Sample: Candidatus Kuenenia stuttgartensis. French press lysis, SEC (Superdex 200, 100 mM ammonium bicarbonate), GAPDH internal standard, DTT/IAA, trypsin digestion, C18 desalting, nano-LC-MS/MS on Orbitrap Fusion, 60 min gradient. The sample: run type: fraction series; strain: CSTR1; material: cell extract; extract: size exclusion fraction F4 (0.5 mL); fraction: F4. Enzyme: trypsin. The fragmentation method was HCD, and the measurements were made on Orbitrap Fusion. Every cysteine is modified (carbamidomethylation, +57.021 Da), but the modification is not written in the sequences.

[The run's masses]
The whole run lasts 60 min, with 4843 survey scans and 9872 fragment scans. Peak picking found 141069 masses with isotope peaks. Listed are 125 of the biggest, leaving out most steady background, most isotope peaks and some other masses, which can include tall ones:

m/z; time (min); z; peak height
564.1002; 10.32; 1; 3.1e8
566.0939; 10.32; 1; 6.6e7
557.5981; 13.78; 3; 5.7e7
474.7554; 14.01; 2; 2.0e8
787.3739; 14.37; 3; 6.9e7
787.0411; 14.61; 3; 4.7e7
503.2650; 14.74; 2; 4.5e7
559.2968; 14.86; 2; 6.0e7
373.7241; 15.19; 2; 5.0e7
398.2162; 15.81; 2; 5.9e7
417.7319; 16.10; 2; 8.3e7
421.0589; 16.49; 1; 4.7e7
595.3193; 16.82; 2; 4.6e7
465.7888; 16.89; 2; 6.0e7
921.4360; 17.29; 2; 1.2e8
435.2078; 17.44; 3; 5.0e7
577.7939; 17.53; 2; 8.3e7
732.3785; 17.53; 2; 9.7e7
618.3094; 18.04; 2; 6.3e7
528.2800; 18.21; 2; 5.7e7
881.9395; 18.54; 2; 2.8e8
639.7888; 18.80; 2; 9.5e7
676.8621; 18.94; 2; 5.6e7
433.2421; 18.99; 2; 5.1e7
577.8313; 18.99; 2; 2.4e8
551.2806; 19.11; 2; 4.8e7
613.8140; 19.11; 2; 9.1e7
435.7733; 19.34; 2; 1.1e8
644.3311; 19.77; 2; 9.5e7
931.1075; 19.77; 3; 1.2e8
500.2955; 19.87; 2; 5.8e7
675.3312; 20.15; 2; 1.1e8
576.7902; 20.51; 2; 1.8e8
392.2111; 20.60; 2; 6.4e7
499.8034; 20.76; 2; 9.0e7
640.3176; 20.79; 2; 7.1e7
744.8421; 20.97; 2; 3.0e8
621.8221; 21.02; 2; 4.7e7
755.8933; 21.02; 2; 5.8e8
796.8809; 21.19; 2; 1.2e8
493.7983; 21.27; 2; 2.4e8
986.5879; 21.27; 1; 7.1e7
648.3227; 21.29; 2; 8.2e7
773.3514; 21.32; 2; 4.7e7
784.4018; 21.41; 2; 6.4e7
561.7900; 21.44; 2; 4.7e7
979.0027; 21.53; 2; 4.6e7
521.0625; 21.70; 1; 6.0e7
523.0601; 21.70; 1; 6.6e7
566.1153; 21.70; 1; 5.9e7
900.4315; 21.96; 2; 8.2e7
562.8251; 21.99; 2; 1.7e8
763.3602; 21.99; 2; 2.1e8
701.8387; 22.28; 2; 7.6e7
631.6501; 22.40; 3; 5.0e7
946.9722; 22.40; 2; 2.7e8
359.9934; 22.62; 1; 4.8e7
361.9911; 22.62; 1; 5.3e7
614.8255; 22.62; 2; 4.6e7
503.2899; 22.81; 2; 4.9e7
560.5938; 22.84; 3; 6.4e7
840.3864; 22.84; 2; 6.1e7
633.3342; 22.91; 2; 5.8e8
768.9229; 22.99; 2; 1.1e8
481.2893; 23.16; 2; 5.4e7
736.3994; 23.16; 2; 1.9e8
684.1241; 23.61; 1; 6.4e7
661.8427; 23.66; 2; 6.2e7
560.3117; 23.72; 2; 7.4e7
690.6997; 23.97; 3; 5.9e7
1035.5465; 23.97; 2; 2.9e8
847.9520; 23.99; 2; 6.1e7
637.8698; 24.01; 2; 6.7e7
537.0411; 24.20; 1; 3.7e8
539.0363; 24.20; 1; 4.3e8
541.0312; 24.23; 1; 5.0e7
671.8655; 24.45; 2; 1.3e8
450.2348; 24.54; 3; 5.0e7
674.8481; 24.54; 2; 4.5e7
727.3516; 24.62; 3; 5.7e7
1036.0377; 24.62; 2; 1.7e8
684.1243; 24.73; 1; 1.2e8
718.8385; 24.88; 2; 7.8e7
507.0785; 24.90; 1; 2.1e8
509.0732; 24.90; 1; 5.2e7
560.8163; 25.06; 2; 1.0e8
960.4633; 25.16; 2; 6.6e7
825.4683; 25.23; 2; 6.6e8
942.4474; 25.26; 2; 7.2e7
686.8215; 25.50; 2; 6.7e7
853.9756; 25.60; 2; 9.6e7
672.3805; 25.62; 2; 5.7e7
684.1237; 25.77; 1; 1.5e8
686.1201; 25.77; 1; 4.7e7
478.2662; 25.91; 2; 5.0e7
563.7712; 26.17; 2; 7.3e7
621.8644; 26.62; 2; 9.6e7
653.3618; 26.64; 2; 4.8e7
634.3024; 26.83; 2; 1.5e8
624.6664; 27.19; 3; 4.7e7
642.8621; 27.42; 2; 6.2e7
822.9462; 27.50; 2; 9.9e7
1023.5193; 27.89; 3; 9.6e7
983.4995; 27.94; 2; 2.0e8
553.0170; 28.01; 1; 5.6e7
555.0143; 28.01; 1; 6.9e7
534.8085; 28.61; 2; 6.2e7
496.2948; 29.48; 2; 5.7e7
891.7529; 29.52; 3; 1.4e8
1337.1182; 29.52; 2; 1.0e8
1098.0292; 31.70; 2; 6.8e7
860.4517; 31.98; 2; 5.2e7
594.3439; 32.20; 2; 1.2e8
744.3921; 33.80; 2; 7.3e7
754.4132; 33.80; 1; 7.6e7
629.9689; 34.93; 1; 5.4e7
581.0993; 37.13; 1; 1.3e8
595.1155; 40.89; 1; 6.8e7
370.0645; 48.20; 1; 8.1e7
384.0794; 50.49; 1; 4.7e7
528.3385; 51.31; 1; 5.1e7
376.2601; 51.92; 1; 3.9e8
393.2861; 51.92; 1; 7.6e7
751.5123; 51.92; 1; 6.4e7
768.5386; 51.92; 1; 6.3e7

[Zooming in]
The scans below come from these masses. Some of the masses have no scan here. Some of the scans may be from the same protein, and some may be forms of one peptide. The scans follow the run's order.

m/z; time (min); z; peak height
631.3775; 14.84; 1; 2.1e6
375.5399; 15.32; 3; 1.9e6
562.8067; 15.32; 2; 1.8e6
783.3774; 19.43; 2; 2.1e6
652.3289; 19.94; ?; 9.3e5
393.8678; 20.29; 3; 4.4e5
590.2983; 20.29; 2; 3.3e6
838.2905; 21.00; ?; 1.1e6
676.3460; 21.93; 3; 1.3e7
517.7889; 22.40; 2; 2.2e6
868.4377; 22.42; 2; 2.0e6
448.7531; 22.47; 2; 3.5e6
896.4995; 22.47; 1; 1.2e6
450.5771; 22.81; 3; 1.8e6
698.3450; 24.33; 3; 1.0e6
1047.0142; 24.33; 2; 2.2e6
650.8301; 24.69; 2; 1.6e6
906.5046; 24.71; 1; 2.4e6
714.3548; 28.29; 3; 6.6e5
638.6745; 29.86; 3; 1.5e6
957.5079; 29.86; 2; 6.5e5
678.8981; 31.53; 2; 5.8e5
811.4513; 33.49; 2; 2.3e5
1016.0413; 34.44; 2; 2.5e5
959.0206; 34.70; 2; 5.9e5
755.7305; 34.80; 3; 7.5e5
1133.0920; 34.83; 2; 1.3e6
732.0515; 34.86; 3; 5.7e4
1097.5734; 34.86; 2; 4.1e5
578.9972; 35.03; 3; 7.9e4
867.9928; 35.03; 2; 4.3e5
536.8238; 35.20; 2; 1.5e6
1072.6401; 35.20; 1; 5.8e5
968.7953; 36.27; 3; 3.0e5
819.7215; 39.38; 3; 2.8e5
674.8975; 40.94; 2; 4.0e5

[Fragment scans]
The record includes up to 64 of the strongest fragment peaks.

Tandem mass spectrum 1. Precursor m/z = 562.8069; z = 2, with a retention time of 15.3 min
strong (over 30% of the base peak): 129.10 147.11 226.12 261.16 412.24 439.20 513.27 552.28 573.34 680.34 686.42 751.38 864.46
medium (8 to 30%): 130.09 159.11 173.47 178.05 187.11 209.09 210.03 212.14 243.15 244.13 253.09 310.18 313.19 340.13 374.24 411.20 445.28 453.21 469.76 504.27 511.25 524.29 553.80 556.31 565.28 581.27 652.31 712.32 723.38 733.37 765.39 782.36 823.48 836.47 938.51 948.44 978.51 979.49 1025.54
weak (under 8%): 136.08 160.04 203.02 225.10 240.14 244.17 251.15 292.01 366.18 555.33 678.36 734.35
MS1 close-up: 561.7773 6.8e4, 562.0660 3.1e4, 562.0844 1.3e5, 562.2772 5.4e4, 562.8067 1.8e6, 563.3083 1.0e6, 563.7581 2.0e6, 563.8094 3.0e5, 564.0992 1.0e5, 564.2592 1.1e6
Candidate sequences:
1. VSDHIQAINK, 99%
Source protein: Putative gluconeogenesis factor (KsCSTR_28560, A0A2C9CKJ5, Kuenenia stuttgartiensis)
Identified fragments: 751.38: b7 | 261.16: y2 | 129.10: y1-H2O | 513.27: y9^2 | 439.20: b4 | 552.28: b5 | 686.42: y6 | 864.46: b8 | 412.24: y7^2 | 147.11: y1 | 573.34: y5 | 680.34: b6 | 411.20: a4 | 244.13: y2-NH3 | 469.76: y8^2 | 524.29: a5 | 445.28: y4 | 130.09: y1-NH3 | 823.48: y7 | 556.31: y5-NH3 | 553.80: parent-H2O^2 | 1025.54: y9 | 938.51: y8 | 340.13: SDH internal | 978.51: b9 | 374.24: y3 | 723.38: a7 | 253.09: DH internal | 504.27: y9-H2O^2 | 159.11: a2 | 836.47: a8 | 453.21: SDHI internal | 313.19: IQA internal | 187.11: b2 | 733.37: b7-H2O | 243.15: y2-H2O | 225.10: DH-CO internal | 734.35: b7-NH3 | 251.15: HI internal | 366.18: DHI internal

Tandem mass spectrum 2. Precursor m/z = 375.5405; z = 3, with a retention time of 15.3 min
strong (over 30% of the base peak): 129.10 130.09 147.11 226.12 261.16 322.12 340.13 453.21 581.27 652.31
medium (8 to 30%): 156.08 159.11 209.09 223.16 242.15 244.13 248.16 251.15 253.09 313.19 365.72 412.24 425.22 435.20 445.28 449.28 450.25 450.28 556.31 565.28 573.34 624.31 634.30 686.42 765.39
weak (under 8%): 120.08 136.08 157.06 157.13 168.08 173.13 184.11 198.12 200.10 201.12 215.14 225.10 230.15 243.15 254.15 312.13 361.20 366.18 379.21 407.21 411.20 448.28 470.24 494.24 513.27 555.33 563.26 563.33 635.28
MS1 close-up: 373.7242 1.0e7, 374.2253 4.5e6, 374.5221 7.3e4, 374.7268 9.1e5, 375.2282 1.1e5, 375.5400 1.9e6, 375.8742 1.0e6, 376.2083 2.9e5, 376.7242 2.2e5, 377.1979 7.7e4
Same neutral mass as scan 1, in a different charge state and at about the same time. Recurring here: that scan's y1, y2, y4, y5, y6, y7^2 and y9^2.
Candidate sequences:
1. VSDHIQAINK, 99%
Source protein: Putative gluconeogenesis factor (KsCSTR_28560, A0A2C9CKJ5, Kuenenia stuttgartiensis)
Identified fragments: 129.10: y1-H2O | 340.13: SDH internal | 261.16: y2 | 147.11: y1 | 322.12: SDH-H2O internal | 130.09: y1-NH3 | 453.21: SDHI internal | 244.13: y2-NH3 | 313.19: IQA internal | 686.42: y6 | 412.24: y7^2 | 573.34: y5 | 445.28: y4 | 556.31: y5-NH3 | 450.25: HIQA internal | 159.11: a2 | 366.18: DHI internal | 243.15: y2-H2O | 513.27: y9^2 | 379.21: HIQ internal | 494.24: DHIQ internal

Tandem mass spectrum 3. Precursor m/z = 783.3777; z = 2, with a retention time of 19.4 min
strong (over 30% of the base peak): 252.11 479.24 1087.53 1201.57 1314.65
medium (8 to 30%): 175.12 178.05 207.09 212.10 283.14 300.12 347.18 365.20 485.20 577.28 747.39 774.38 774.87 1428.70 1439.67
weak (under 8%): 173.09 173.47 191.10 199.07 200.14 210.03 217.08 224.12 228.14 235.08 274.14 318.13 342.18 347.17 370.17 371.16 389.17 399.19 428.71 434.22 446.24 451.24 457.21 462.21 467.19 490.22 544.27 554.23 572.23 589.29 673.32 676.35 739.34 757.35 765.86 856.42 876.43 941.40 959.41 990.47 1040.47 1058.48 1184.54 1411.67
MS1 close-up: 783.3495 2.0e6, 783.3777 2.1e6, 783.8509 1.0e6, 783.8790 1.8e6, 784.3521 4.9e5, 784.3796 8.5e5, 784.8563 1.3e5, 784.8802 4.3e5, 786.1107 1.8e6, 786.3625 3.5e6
Candidate sequences:
1. HNLNPNEAVMVGDR, 99%
Source protein: Putative gluconeogenesis factor (KsCSTR_28560, A0A2C9CKJ5, Kuenenia stuttgartiensis)
Identified fragments: 1087.53: y10 | 252.11: b2 | 1314.65: y12 | 1201.57: y11 | 479.24: b4 | 774.87: parent-NH3^2 | 1428.70: y13 | 347.18: b3-H2O | 365.20: b3 | 175.12: y1 | 212.10: NP internal | 577.28: y5 | 747.39: y7 | 774.38: parent-H2O^2 | 990.47: y9 | 347.17: y3 | 462.21: b4-NH3 | 235.08: b2-NH3 | 451.24: a4 | 228.14: NL internal | 1184.54: y11-NH3 | 446.24: y4 | 676.35: y6 | 876.43: y8 | 224.12: a2 | 200.14: NL-CO internal | 342.18: NLN internal | 544.27: y10^2 | 1411.67: y13-NH3

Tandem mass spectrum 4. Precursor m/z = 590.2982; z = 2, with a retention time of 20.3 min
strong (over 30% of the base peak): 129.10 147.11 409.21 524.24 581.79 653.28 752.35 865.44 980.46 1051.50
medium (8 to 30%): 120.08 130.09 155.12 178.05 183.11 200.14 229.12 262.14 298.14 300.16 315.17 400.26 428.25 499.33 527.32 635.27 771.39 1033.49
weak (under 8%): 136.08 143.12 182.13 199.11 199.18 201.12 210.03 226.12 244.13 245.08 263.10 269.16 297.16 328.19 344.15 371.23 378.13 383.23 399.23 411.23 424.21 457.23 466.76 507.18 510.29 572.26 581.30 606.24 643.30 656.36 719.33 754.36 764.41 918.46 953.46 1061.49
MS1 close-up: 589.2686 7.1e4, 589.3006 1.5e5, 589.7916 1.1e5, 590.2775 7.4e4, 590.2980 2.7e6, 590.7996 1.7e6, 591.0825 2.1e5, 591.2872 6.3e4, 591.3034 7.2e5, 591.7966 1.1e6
Candidate sequences:
1. KADLVEDFDK, 99%
Source protein: Putative gluconeogenesis factor (KsCSTR_28560, A0A2C9CKJ5, Kuenenia stuttgartiensis)
Identified fragments: 129.10: y1-H2O | 1051.50: y9 | 980.46: y8 | 409.21: y3 | 752.35: y6 | 653.28: y5 | 865.44: y7 | 147.11: y1 | 581.79: parent-NH3^2 | 524.24: y4 | 262.14: y2 | 771.39: b7 | 1033.49: b9 | 315.17: b3 | 130.09: y1-NH3 | 200.14: b2 | 527.32: b5 | 298.14: b3-NH3 | 300.16: ADL internal | 635.27: y5-H2O | 120.08: F immonium | 499.33: a5 | 428.25: b4 | 229.12: DL internal | 183.11: b2-NH3 | 400.26: a4 | 656.36: b6 | 581.30: parent-H2O^2 | 399.23: ADLV internal | 297.16: b3-H2O | 328.19: DLV internal | 244.13: y2-H2O | 411.23: b4-NH3 | 918.46: b8 | 344.15: VED internal | 507.18: EDFD internal | 424.21: y7-H2O^2 | 182.13: b2-H2O | 457.23: DLVE internal | 754.36: b7-NH3 | 245.08: ED internal | 263.10: DF internal | 201.12: DL-CO internal | 510.29: b5-NH3 | 378.13: DFD internal

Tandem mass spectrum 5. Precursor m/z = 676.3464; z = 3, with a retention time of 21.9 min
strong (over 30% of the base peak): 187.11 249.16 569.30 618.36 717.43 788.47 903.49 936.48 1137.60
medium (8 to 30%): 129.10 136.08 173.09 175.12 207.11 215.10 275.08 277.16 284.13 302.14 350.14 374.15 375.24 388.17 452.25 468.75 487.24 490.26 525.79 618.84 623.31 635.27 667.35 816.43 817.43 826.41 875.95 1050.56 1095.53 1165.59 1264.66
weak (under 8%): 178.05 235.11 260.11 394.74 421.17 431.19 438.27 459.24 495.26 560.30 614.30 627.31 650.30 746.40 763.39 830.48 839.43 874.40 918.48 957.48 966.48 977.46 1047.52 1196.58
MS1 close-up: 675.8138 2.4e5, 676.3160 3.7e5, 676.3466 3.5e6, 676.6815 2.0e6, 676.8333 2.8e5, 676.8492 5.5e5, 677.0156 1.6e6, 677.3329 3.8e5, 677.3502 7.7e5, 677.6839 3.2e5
Candidate sequences:
1. IYVCNIVTQPGQTDKYK, 99%
Source protein: Putative gluconeogenesis factor (KsCSTR_28560, A0A2C9CKJ5, Kuenenia stuttgartiensis)
Identified fragments: 936.48: y8 | 249.16: a2 | 277.16: b2 | 1165.59: y10 | 136.08: Y immonium | 1264.66: y11 | 826.41: y14^2 | 875.95: y15^2 | 487.24: VCNI internal | 388.17: CNI internal | 129.10: y1-H2O | 468.75: y8^2 | 374.15: VCN internal | 650.30: b5 | 763.39: b6 | 918.48: y8-H2O | 1047.52: y9-NH3 | 627.31: PGQTDK internal | 839.43: y7 | 957.48: y16^2 | 438.27: y3 | 746.40: y13^2

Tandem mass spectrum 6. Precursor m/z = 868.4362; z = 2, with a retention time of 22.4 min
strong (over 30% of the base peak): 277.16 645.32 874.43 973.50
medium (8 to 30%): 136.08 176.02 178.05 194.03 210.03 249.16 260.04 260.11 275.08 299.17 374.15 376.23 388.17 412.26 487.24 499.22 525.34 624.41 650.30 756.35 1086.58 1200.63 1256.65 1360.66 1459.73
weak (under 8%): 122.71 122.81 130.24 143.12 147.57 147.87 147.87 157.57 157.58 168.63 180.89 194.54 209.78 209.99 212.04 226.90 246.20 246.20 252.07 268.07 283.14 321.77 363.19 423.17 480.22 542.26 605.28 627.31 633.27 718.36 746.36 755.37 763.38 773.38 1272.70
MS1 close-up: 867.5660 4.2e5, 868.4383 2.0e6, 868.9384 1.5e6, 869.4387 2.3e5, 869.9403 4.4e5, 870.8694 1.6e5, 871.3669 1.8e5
Relative to scan 5, the neutral mass is about 291.16 Da lighter. Recurring here: scan 5's b2, b5 and b6. Moved by the same mass: scan 5's y8 to 645.32 (y6 here), y10 to 874.43 (y8 here), y11 to 973.50 (y9 here).
Candidate sequences:
1. IYVCNIVTQPGQTDK, 99%
Source protein: Putative gluconeogenesis factor (KsCSTR_28560, A0A2C9CKJ5, Kuenenia stuttgartiensis)
Identified fragments: 645.32: y6 | 973.50: y9 | 874.43: y8 | 277.16: b2 | 249.16: a2 | 1360.66: y12 | 1200.63: y11 | 388.17: CNI internal | 1086.58: y10 | 487.24: VCNI internal | 136.08: Y immonium | 275.08: CN internal | 376.23: b3 | 499.22: PGQTD internal | 756.35: y7-NH3 | 1459.73: y13 | 260.11: VC internal | 650.30: b5 | 374.15: VCN internal | 627.31: y6-H2O | 363.19: y3 | 763.38: b6 | 633.27: b5-NH3 | 773.38: y7 | 755.37: y7-H2O | 746.36: b6-NH3 | 423.17: YVC internal | 283.14: QPG internal

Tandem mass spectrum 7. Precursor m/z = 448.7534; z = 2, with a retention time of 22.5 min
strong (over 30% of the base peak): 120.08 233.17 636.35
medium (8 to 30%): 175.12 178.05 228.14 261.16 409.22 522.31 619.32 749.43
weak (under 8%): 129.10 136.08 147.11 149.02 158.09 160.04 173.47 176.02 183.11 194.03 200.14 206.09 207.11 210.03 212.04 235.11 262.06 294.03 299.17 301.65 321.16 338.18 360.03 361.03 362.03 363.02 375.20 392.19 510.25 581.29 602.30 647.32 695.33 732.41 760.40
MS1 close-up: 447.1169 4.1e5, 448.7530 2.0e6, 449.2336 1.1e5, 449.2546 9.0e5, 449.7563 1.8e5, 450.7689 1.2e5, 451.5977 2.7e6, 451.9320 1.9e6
Candidate sequences:
1. FINIAYR, 99%
Source protein: Putative gluconeogenesis factor (KsCSTR_28560, A0A2C9CKJ5, Kuenenia stuttgartiensis)
Identified fragments: 636.35: y5 | 120.08: F immonium | 233.17: a2 | 409.22: y3 | 522.31: y4 | 175.12: y1 | 619.32: y5-NH3 | 749.43: y6 | 228.14: IN internal | 261.16: b2 | 321.16: y2-NH3 | 200.14: IN-CO internal | 392.19: y3-NH3 | 299.17: NIA internal | 375.20: b3 | 338.18: y2 | 158.09: y1-NH3 | 207.11: AY-CO internal | 136.08: Y immonium | 235.11: AY internal | 732.41: y6-NH3

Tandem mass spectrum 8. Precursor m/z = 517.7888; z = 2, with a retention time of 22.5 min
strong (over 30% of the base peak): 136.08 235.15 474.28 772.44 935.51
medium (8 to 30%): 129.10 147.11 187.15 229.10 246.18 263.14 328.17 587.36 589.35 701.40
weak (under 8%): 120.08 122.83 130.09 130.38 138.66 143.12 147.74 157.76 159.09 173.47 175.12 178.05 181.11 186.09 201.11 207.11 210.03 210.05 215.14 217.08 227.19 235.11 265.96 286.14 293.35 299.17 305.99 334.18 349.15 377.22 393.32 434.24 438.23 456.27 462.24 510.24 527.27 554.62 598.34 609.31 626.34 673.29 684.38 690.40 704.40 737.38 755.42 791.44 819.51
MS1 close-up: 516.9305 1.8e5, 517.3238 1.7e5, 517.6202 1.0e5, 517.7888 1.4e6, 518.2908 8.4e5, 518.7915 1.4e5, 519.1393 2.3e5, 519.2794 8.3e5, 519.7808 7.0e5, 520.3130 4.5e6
Candidate sequences:
1. VYANLPMVK, 99%
Source protein: Putative gluconeogenesis factor (KsCSTR_28560, A0A2C9CKJ5, Kuenenia stuttgartiensis)
Identified fragments: 772.44: y7 | 136.08: Y immonium | 235.15: a2 | 474.28: y4 | 935.51: y8 | 701.40: y6 | 263.14: b2 | 328.17: PMV internal | 129.10: y1-H2O | 587.36: y5 | 229.10: PM internal | 246.18: y2 | 147.11: y1 | 207.11: YA-CO internal | 349.15: YAN internal | 186.09: AN internal | 235.11: YA internal | 299.17: ANL internal | 130.09: y1-NH3 | 755.42: y7-NH3 | 334.18: b3 | 684.38: y6-NH3 | 201.11: PM-CO internal | 462.24: YANL internal | 377.22: y3 | 456.27: y4-H2O

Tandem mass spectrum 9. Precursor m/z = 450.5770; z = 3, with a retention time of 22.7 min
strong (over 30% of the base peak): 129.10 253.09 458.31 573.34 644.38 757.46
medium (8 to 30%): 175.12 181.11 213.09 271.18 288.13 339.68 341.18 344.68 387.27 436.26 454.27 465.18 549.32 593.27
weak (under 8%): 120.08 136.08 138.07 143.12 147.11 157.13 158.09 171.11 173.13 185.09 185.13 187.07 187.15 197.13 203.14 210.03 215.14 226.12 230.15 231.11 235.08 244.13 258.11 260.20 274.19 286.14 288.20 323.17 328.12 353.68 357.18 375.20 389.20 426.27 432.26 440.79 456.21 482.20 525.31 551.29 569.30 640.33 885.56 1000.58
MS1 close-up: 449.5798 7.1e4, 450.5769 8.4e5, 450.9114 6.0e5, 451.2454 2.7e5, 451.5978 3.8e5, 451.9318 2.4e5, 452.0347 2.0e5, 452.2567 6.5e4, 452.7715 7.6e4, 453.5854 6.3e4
Candidate sequences:
1. HDPDKLADAVLR, 99%
Source protein: Putative gluconeogenesis factor (KsCSTR_28560, A0A2C9CKJ5, Kuenenia stuttgartiensis)
Identified fragments: 644.38: y6 | 253.09: b2 | 458.31: y4 | 573.34: y5 | 757.46: y7 | 341.18: PDK internal | 175.12: y1 | 344.68: b6-H2O^2 | 465.18: b4 | 288.13: b5-H2O^2 | 593.27: b5 | 271.18: y2-NH3 | 454.27: PDKL internal | 549.32: y10^2 | 387.27: y3 | 213.09: DP internal | 353.68: b6^2 | 288.20: y2 | 885.56: y8 | 1000.58: y9 | 244.13: DK internal | 143.12: AV-CO internal | 157.13: LA-CO internal | 185.09: DP-CO internal | 235.08: b2-H2O | 328.12: DPD internal | 258.11: ADA internal | 286.14: DAV internal | 389.20: b7^2 | 185.13: LA internal | 640.33: PDKLAD internal | 456.21: DPDK internal | 187.07: AD internal | 171.11: AV internal | 357.18: ADAV internal | 525.31: PDKLA internal | 158.09: y1-NH3

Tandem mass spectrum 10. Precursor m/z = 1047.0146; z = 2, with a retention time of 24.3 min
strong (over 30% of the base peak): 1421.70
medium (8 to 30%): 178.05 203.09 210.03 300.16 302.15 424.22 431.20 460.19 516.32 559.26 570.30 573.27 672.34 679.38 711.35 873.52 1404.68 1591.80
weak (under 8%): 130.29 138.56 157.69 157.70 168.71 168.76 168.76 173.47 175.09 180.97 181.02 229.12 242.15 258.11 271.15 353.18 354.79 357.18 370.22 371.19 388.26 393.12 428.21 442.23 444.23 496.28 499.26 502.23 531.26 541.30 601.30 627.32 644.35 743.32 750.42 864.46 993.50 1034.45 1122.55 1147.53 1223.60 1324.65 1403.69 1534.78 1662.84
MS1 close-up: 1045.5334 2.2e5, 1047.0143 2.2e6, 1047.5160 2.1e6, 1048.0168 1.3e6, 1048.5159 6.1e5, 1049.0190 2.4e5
Candidate sequences:
1. AMVEAGLPTTEENAYQLQK, 99%
Source protein: Putative gluconeogenesis factor (KsCSTR_28560, A0A2C9CKJ5, Kuenenia stuttgartiensis)
Identified fragments: 1421.70: y12 | 559.26: b6 | 203.09: b2 | 672.34: b7 | 679.38: y5 | 711.35: y12^2 | 1591.80: y14 | 300.16: VEA internal | 431.20: b4 | 516.32: y4 | 302.15: b3 | 1404.68: y12-NH3 | 644.35: a7 | 1223.60: y10 | 993.50: y8 | 229.12: VE internal | 864.46: y7 | 388.26: y3 | 371.19: EAGL internal | 1403.69: y12-H2O | 1122.55: y9 | 750.42: y6 | 175.09: a2 | 242.15: QL internal | 502.23: b5 | 531.26: a6 | 1534.78: y13 | 258.11: EAG internal | 1662.84: y15 | 1324.65: y11 | 357.18: VEAG internal

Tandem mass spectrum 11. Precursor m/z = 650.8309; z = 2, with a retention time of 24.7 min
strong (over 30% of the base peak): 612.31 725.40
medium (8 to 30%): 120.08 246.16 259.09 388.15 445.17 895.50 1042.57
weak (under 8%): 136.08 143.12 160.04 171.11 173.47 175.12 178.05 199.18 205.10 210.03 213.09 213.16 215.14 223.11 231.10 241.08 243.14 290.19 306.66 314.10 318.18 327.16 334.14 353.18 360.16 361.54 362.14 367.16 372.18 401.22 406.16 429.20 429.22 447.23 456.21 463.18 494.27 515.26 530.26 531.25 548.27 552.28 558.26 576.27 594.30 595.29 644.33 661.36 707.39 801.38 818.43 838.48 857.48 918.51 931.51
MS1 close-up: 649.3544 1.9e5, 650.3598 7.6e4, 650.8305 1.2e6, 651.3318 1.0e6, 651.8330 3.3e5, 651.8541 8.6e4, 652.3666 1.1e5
Candidate sequences:
1. EEFGILPPGDAR, 99%
Source protein: Putative gluconeogenesis factor (KsCSTR_28560, A0A2C9CKJ5, Kuenenia stuttgartiensis)
Identified fragments: 612.31: y6 | 725.40: y7 | 246.16: y2 | 445.17: b4-H2O | 895.50: y9 | 259.09: b2 | 388.15: b3-H2O | 120.08: F immonium | 1042.57: y10 | 318.18: FGI internal | 515.26: y5 | 838.48: y8 | 463.18: b4 | 548.27: a5 | 306.66: y6^2 | 576.27: b5 | 231.10: a2 | 241.08: b2-H2O | 594.30: y6-H2O | 595.29: y6-NH3 | 558.26: b5-H2O | 175.12: y1 | 447.23: EFGI internal | 205.10: FG internal | 143.12: GI-CO internal | 406.16: b3 | 334.14: EFG internal | 367.16: PPGD internal | 171.11: GI internal | 707.39: y7-H2O

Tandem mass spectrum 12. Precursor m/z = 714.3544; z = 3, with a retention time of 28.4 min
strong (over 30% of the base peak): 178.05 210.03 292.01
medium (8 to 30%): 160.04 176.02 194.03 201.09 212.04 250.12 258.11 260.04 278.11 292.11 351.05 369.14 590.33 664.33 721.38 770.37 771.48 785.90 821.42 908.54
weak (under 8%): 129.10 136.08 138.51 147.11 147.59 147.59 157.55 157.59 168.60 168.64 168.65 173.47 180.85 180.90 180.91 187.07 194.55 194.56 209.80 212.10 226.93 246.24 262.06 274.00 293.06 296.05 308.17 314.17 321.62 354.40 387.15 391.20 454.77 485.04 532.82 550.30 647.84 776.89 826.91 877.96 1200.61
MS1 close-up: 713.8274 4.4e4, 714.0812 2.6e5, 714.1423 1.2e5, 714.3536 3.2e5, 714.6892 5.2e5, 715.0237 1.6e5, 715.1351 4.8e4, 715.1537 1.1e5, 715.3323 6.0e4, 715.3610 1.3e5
Candidate sequences:
1. EGAELAEFDN[+0.9840]GVHGLNINIK, 98%
Source protein: Putative gluconeogenesis factor (KsCSTR_28560, A0A2C9CKJ5, Kuenenia stuttgartiensis)
Identified fragments: 821.42: y15^2 | 369.14: b4-H2O | 590.33: y11^2 | 771.48: y7 | 785.90: y14^2 | 908.54: y8 | 721.38: y13^2 | 258.11: b3 | 532.82: y10^2 | 877.96: y16^2 | 147.11: y1 | 308.17: HGL internal | 314.17: AEL internal | 454.77: y8^2 | 187.07: b2 | 776.89: y14-H2O^2 | 387.15: b4 | 129.10: y1-H2O | 647.84: y12^2

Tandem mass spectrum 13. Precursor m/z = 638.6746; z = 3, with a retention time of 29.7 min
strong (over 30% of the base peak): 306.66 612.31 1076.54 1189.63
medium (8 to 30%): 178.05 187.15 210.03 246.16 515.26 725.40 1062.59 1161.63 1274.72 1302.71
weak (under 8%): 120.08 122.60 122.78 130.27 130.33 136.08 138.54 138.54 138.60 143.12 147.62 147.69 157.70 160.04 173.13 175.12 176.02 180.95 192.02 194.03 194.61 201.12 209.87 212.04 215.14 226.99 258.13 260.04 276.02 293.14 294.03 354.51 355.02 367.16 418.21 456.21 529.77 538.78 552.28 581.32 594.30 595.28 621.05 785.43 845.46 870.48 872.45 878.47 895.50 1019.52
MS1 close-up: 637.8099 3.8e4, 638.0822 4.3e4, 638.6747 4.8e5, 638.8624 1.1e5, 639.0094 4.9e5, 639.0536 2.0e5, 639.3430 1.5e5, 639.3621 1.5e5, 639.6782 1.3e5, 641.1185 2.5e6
Compared with scan 11, the neutral mass is about 613.35 Da heavier. Recurring here: that scan's y1, y2, y5, y6, y6^2, y7 and y9. Shifted by that mass: scan 11's b2 to 872.45 (b8 here), b3 to 1019.52 (b9 here), b4 to 1076.54 (b10 here), b5 to 1189.63 (b11 here).
Candidate sequences:
1. SSGILREEFGILPPGDAR, 99%
Source protein: Putative gluconeogenesis factor (KsCSTR_28560, A0A2C9CKJ5, Kuenenia stuttgartiensis)
Identified fragments: 612.31: y6 | 1076.54: b10 | 1189.63: b11 | 306.66: y6^2 | 246.16: y2 | 515.26: y5 | 1161.63: a11 | 725.40: y7 | 1302.71: b12 | 1274.72: a12 | 258.13: y5^2 | 872.45: b8 | 870.48: y16^2 | 120.08: F immonium | 594.30: y6-H2O | 785.43: y14^2 | 367.16: PPGD internal | 595.28: y6-NH3 | 1019.52: b9 | 175.12: y1 | 529.77: b10-H2O^2 | 418.21: y4 | 895.50: y9 | 538.78: b10^2

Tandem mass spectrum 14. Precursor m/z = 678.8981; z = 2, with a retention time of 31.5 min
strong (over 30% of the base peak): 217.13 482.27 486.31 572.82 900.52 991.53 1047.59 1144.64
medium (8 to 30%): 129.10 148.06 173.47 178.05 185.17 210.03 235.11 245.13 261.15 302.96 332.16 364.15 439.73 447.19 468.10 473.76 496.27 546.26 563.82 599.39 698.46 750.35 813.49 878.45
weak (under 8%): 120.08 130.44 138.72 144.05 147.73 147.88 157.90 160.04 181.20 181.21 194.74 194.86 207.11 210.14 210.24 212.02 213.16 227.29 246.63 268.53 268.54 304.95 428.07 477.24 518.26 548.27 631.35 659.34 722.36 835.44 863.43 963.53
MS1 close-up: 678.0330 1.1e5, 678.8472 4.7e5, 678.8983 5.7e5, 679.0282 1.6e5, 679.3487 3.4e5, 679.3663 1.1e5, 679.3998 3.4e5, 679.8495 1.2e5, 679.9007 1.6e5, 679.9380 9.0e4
Candidate sequences:
1. IVPFSDVIPTLR, 99%
Source protein: Putative gluconeogenesis factor (KsCSTR_28560, A0A2C9CKJ5, Kuenenia stuttgartiensis)
Identified fragments: 900.52: y8 | 1144.64: y10 | 572.82: y10^2 | 486.31: y4 | 1047.59: y9 | 599.39: y5 | 698.46: y6 | 185.17: a2 | 813.49: y7 | 447.19: PFSD internal | 546.26: PFSDV internal | 563.82: y10-H2O^2 | 332.16: PFS internal | 213.16: b2 | 659.34: b6 | 120.08: F immonium | 631.35: a6

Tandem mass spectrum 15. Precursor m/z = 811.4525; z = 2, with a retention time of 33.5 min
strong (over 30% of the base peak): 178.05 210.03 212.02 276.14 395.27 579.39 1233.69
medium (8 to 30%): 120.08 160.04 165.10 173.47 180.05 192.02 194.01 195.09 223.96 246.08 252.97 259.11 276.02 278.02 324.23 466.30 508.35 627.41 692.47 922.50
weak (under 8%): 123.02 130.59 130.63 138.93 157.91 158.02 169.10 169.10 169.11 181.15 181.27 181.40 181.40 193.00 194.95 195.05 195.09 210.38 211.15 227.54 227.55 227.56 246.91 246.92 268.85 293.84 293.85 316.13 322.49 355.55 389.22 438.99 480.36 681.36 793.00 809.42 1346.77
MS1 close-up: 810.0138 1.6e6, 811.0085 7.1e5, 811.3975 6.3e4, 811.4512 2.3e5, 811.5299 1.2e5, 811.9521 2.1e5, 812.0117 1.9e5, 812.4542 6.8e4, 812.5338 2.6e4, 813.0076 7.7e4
Candidate sequences:
1. FQIPTILQLYNSGK, 70%
2. none of these, 30%
Source protein: Putative gluconeogenesis factor (KsCSTR_28560, A0A2C9CKJ5, Kuenenia stuttgartiensis), if the peptide is right
Identified fragments: 276.14: b2 | 1233.69: y11 | 120.08: F immonium | 259.11: b2-NH3 | 922.50: y8 | 1346.77: y12 | 681.36: y6 | 809.42: y7 | 389.22: b3

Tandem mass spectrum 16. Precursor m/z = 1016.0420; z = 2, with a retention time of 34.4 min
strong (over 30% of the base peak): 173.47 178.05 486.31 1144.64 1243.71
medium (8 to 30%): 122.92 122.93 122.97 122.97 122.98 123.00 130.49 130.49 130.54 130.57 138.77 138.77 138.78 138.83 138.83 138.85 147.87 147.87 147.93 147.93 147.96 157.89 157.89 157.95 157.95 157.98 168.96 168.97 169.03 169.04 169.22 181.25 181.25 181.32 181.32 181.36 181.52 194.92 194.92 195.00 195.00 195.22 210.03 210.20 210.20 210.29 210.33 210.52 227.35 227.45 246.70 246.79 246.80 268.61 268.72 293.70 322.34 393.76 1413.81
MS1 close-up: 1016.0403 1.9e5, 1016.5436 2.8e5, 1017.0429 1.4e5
Candidate sequences:
1. NSSELSGIVPFSDVIPTLR, 60%
2. none of these, 40%
Source protein: Putative gluconeogenesis factor (KsCSTR_28560, A0A2C9CKJ5, Kuenenia stuttgartiensis), if the peptide is right
Identified fragments: 1144.64: y10 | 1243.71: y11 | 486.31: y4 | 1413.81: y13

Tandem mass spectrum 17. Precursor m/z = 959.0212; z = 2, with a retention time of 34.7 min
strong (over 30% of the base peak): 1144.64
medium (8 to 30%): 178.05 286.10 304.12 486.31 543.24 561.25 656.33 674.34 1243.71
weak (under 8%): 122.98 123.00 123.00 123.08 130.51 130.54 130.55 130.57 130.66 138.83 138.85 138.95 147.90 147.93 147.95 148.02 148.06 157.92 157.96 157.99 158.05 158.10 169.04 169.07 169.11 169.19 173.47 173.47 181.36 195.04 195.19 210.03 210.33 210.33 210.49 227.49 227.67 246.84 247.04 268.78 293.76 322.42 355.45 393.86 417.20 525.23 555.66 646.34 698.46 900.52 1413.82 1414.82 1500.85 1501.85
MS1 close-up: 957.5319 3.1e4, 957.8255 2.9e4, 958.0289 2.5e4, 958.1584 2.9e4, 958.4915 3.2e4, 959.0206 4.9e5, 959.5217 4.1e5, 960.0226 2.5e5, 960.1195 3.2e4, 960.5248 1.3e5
Against scan 14, this peptide measures about 560.25 Da heavier. Recurring here: scan 14's y4, y6, y8 and y10.
Candidate sequences:
1. SSELSGIVPFSDVIPTLR, 99%
Source protein: Putative gluconeogenesis factor (KsCSTR_28560, A0A2C9CKJ5, Kuenenia stuttgartiensis)
Identified fragments: 1144.64: y10 | 1243.71: y11 | 486.31: y4 | 286.10: b3-H2O | 674.34: b7 | 543.24: b6-H2O | 304.12: b3 | 561.25: b6 | 656.33: b7-H2O | 1414.82: y13 M+1 | 1501.85: y14 M+1 | 1413.82: y13 | 1500.85: y14 | 698.46: y6 | 646.34: a7 | 417.20: b4 | 900.52: y8

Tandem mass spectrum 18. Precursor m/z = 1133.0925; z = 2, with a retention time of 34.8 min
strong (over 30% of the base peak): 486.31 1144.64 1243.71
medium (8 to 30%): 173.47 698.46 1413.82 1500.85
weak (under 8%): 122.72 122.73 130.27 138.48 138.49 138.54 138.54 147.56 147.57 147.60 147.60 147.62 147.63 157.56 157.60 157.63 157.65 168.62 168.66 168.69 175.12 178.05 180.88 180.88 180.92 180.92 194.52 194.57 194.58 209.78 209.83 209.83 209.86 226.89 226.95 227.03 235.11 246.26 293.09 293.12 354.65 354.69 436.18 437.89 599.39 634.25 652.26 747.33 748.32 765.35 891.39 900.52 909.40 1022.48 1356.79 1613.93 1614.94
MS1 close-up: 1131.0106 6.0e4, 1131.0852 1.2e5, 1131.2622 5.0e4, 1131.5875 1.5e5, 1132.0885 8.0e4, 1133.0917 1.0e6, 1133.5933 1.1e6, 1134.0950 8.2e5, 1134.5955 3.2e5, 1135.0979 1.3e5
Compared with scan 17, the neutral mass is about 348.14 Da heavier. The peaks in common include that scan's y4, y6, y8, y10, y11, y13 and y14. Shifted by that mass: scan 17's b3 to 652.26 (b6 here), b4 to 765.35 (b7 here), b6 to 909.40 (b9 here), b7 to 1022.48 (b10 here).
Candidate sequences:
1. AYNSSELSGIVPFSDVIPTLR, 99%
Source protein: Putative gluconeogenesis factor (KsCSTR_28560, A0A2C9CKJ5, Kuenenia stuttgartiensis)
Identified fragments: 1144.64: y10 | 1243.71: y11 | 486.31: y4 | 1500.85: y14 | 1413.82: y13 | 698.46: y6 | 1614.94: y15 M+1 | 599.39: y5 | 634.25: b6-H2O | 1022.48: b10 | 1356.79: y12 | 1613.93: y15 | 900.52: y8 | 765.35: b7 | 436.18: b4 | 909.40: b9 | 175.12: y1 | 748.32: b7-NH3 | 891.39: b9-H2O | 652.26: b6 | 747.33: b7-H2O | 235.11: b2

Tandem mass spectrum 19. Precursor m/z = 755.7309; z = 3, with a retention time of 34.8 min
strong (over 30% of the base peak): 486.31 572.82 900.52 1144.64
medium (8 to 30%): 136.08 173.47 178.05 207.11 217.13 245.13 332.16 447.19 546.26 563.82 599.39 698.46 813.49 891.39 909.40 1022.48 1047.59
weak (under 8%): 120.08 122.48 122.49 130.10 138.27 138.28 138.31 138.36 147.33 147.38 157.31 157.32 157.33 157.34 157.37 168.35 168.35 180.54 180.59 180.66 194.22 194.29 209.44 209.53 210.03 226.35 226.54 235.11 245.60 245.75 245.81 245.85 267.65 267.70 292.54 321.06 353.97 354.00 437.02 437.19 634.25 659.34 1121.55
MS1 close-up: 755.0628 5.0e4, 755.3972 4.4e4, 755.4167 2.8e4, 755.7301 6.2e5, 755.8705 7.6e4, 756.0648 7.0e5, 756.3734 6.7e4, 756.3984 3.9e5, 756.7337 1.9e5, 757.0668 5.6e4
Same neutral mass as scan 18, in a different charge state and at about the same time. Recurring here: scan 18's b2, b9, b10, y4, y5, y6, y8 and y10.
Candidate sequences:
1. AYNSSELSGIVPFSDVIPTLR, 99%
Source protein: Putative gluconeogenesis factor (KsCSTR_28560, A0A2C9CKJ5, Kuenenia stuttgartiensis)
Identified fragments: 1144.64: y10 | 486.31: y4 | 900.52: y8 | 572.82: y10^2 | 599.39: y5 | 217.13: PF-CO internal | 813.49: y7 | 1047.59: y9 | 698.46: y6 | 447.19: PFSD internal | 245.13: PF internal | 207.11: a2 | 1022.48: b10 | 546.26: PFSDV internal | 909.40: b9 | 891.39: b9-H2O | 563.82: y10-H2O^2 | 332.16: PFS internal | 136.08: Y immonium | 235.11: b2 | 1121.55: b11 | 659.34: PFSDVI internal | 120.08: F immonium | 634.25: b6-H2O

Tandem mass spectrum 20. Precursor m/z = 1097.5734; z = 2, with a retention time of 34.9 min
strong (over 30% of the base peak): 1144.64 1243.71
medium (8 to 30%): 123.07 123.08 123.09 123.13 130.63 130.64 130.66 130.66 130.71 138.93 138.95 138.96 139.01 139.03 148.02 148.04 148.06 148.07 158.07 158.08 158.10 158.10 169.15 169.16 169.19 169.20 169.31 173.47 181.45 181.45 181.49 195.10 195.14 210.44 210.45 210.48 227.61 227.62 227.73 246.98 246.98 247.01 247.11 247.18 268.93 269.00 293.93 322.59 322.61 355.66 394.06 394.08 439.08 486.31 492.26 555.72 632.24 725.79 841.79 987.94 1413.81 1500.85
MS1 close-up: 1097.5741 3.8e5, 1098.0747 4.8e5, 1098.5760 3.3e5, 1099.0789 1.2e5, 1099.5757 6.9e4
Compared with scan 18, this peptide measures about 71.04 Da lighter. The two peak together, so the shorter may have broken off the longer in the ion source. The peaks in common include that scan's y4, y10, y11, y13 and y14.
Candidate sequences:
1. YNSSELSGIVPFSDVIPTLR, 90%
Source protein: Putative gluconeogenesis factor (KsCSTR_28560, A0A2C9CKJ5, Kuenenia stuttgartiensis)
Identified fragments: 1144.64: y10 | 1243.71: y11 | 486.31: y4 | 1500.85: y14 | 1413.81: y13

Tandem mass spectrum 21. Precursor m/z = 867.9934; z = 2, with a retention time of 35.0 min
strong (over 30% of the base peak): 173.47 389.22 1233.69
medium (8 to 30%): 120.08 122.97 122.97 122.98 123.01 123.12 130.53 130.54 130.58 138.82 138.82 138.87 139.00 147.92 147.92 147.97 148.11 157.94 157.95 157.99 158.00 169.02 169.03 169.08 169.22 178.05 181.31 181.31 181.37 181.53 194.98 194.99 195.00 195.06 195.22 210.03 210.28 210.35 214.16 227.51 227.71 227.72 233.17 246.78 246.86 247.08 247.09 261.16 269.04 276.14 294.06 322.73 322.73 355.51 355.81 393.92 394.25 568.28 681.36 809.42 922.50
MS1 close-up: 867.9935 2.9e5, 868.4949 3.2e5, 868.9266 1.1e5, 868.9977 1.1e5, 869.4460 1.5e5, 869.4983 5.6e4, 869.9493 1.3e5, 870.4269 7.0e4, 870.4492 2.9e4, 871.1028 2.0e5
Candidate sequences:
1. IFQIPTILQLYNSGK, 99%
Source protein: Putative gluconeogenesis factor (KsCSTR_28560, A0A2C9CKJ5, Kuenenia stuttgartiensis)
Identified fragments: 1233.69: y11 | 389.22: b3 | 261.16: b2 | 233.17: a2 | 922.50: y8 | 681.36: y6 | 568.28: y5 | 809.42: y7 | 120.08: F immonium

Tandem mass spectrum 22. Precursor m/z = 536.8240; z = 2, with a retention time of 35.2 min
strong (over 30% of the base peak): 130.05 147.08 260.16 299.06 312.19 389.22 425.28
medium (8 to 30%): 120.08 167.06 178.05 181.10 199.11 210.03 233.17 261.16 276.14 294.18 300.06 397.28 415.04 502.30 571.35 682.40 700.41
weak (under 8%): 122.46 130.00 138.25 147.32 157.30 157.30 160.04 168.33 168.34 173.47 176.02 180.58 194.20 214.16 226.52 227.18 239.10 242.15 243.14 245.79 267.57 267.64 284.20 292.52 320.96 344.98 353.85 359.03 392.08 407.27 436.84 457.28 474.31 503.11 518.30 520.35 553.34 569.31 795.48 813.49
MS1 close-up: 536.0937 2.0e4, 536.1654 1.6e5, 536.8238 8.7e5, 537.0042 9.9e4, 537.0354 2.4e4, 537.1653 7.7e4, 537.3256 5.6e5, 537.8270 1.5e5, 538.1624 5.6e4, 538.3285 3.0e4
Relative to scan 21, the neutral mass is about 662.34 Da lighter. The peaks in common include that scan's b2 and b3. Moved by the same mass: that scan's y7 to 147.08 (y1 here), y8 to 260.16 (y2 here), y11 to 571.35 (y5 here).
Candidate sequences:
1. IFQIPTILQ, 99%
Source protein: Putative gluconeogenesis factor (KsCSTR_28560, A0A2C9CKJ5, Kuenenia stuttgartiensis)
Identified fragments: 147.08: y1 | 389.22: b3 | 130.05: y1-NH3 | 260.16: y2 | 312.19: IPT internal | 425.28: IPTI internal | 571.35: y5 | 294.18: IPT-H2O internal | 233.17: a2 | 261.16: b2 | 502.30: b4 | 276.14: FQ internal | 682.40: b6-H2O | 700.41: b6 | 199.11: PT internal | 181.10: PT-H2O internal | 120.08: F immonium | 813.49: b7 | 242.15: y2-H2O | 243.14: y2-NH3 | 795.48: b7-H2O | 474.31: a4 | 553.34: y5-H2O | 227.18: IL internal

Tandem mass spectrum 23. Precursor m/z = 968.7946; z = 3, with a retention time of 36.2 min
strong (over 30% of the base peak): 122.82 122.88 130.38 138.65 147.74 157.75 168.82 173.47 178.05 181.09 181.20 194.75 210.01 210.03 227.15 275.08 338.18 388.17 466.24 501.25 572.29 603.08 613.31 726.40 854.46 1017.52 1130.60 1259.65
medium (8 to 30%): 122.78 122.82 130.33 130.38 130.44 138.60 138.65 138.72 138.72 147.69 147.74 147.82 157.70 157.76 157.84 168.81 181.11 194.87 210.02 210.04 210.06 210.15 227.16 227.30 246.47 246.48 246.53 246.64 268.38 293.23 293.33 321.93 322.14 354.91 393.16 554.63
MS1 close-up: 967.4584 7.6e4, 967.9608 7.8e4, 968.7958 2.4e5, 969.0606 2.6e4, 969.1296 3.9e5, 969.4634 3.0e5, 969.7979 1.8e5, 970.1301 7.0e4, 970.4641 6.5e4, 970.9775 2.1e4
Candidate sequences:
1. NCLIALSETEEQEQELYQLFQYR, 99%
Source protein: Putative gluconeogenesis factor (KsCSTR_28560, A0A2C9CKJ5, Kuenenia stuttgartiensis)
Identified fragments: 1017.52: y7 | 388.17: b3 | 613.31: y4 | 854.46: y6 | 726.40: y5 | 275.08: b2 | 466.24: y3 | 338.18: y2 | 1130.60: y8 | 572.29: b5 | 501.25: b4 | 1259.65: y9

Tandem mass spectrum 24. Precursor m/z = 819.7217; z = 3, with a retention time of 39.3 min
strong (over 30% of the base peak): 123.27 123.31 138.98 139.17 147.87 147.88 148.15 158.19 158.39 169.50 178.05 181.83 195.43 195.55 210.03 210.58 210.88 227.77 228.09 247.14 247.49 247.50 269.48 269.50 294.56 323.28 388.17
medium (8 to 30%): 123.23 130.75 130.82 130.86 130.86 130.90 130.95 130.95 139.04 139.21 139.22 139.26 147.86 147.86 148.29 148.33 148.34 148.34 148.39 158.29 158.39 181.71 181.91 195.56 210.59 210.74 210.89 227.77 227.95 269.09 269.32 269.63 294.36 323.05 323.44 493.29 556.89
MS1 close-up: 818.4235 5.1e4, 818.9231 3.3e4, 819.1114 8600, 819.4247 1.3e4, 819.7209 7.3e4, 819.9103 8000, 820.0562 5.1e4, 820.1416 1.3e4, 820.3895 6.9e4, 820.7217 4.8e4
Candidate sequences: unidentified

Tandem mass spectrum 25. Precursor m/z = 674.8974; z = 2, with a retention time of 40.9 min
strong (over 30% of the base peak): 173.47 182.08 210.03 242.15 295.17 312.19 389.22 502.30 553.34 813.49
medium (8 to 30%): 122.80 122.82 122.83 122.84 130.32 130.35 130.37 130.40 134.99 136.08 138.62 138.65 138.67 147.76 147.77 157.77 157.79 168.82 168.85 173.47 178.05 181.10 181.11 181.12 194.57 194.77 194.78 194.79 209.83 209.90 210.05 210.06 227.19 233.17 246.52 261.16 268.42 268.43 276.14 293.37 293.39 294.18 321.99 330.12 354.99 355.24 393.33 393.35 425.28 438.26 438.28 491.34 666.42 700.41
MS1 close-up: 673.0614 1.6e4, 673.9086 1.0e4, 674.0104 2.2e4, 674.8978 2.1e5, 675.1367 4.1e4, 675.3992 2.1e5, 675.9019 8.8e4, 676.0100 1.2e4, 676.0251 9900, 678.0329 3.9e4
Relative to scan 22, the neutral mass is about 276.15 Da heavier. Shared peaks include that scan's b2, b3, b4, b6 and b7.
Candidate sequences:
1. IFQIPTILQLY, 99%
Source protein: Putative gluconeogenesis factor (KsCSTR_28560, A0A2C9CKJ5, Kuenenia stuttgartiensis)
Identified fragments: 389.22: b3 | 553.34: PTILQ internal | 813.49: b7 | 182.08: y1 | 502.30: b4 | 312.19: IPT internal | 295.17: y2 | 425.28: IPTI internal | 233.17: a2 | 666.42: PTILQL internal | 261.16: b2 | 355.24: ILQ internal | 700.41: b6 | 294.18: IPT-H2O internal | 136.08: Y immonium

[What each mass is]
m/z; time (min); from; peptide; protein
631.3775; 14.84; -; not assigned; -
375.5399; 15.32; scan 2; VSDHIQAINK; Putative gluconeogenesis factor (A0A2C9CKJ5)
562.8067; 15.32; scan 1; VSDHIQAINK; Putative gluconeogenesis factor (A0A2C9CKJ5)
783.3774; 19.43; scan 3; HNLNPNEAVMVGDR; Putative gluconeogenesis factor (A0A2C9CKJ5)
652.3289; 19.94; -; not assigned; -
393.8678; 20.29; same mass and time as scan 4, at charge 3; KADLVEDFDK; Putative gluconeogenesis factor (A0A2C9CKJ5)
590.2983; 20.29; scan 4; KADLVEDFDK; Putative gluconeogenesis factor (A0A2C9CKJ5)
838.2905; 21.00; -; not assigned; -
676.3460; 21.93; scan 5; IYVCNIVTQPGQTDKYK; Putative gluconeogenesis factor (A0A2C9CKJ5)
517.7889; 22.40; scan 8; VYANLPMVK; Putative gluconeogenesis factor (A0A2C9CKJ5)
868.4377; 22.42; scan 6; IYVCNIVTQPGQTDK; Putative gluconeogenesis factor (A0A2C9CKJ5)
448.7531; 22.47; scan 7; FINIAYR; Putative gluconeogenesis factor (A0A2C9CKJ5)
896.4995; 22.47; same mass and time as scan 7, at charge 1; FINIAYR; Putative gluconeogenesis factor (A0A2C9CKJ5)
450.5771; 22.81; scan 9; HDPDKLADAVLR; Putative gluconeogenesis factor (A0A2C9CKJ5)
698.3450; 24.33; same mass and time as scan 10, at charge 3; AMVEAGLPTTEENAYQLQK; Putative gluconeogenesis factor (A0A2C9CKJ5)
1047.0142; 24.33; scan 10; AMVEAGLPTTEENAYQLQK; Putative gluconeogenesis factor (A0A2C9CKJ5)
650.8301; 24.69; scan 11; EEFGILPPGDAR; Putative gluconeogenesis factor (A0A2C9CKJ5)
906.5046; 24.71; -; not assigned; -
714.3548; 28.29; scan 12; EGAELAEFDN[+0.9840]GVHGLNINIK; Putative gluconeogenesis factor (A0A2C9CKJ5)
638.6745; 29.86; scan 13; SSGILREEFGILPPGDAR; Putative gluconeogenesis factor (A0A2C9CKJ5)
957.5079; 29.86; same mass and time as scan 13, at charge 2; SSGILREEFGILPPGDAR; Putative gluconeogenesis factor (A0A2C9CKJ5)
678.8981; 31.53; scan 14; IVPFSDVIPTLR; Putative gluconeogenesis factor (A0A2C9CKJ5)
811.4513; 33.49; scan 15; FQIPTILQLYNSGK (uncertain); Putative gluconeogenesis factor (A0A2C9CKJ5), if the peptide is right
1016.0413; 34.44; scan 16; NSSELSGIVPFSDVIPTLR (uncertain); Putative gluconeogenesis factor (A0A2C9CKJ5), if the peptide is right
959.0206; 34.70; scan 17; SSELSGIVPFSDVIPTLR; Putative gluconeogenesis factor (A0A2C9CKJ5)
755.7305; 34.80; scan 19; AYNSSELSGIVPFSDVIPTLR; Putative gluconeogenesis factor (A0A2C9CKJ5)
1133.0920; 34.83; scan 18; AYNSSELSGIVPFSDVIPTLR; Putative gluconeogenesis factor (A0A2C9CKJ5)
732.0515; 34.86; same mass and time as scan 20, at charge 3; YNSSELSGIVPFSDVIPTLR; Putative gluconeogenesis factor (A0A2C9CKJ5)
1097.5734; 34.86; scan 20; YNSSELSGIVPFSDVIPTLR; Putative gluconeogenesis factor (A0A2C9CKJ5)
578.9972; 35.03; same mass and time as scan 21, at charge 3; IFQIPTILQLYNSGK; Putative gluconeogenesis factor (A0A2C9CKJ5)
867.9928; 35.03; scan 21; IFQIPTILQLYNSGK; Putative gluconeogenesis factor (A0A2C9CKJ5)
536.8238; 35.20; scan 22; IFQIPTILQ; Putative gluconeogenesis factor (A0A2C9CKJ5)
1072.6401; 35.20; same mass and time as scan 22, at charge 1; IFQIPTILQ; Putative gluconeogenesis factor (A0A2C9CKJ5)
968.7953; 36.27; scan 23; NCLIALSETEEQEQELYQLFQYR; Putative gluconeogenesis factor (A0A2C9CKJ5)
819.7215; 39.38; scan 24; not assigned; -
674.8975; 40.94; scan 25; IFQIPTILQLY; Putative gluconeogenesis factor (A0A2C9CKJ5)

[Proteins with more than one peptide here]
- Scans 1, 2, 3, 4, 5, 6, 7, 8, 9, 10, 11, 12, 13, 14, 17, 18, 19, 20, 21, 22, 23 and 25: 20 peptides of Putative gluconeogenesis factor (KsCSTR_28560, A0A2C9CKJ5, Kuenenia stuttgartiensis). These scans cover residues 32-50, 76-103, 161-174, 216-230, 272-312, 447-473, 501-530 and 543-563 of its 565 residues. Scans 15 and 16 may belong here too.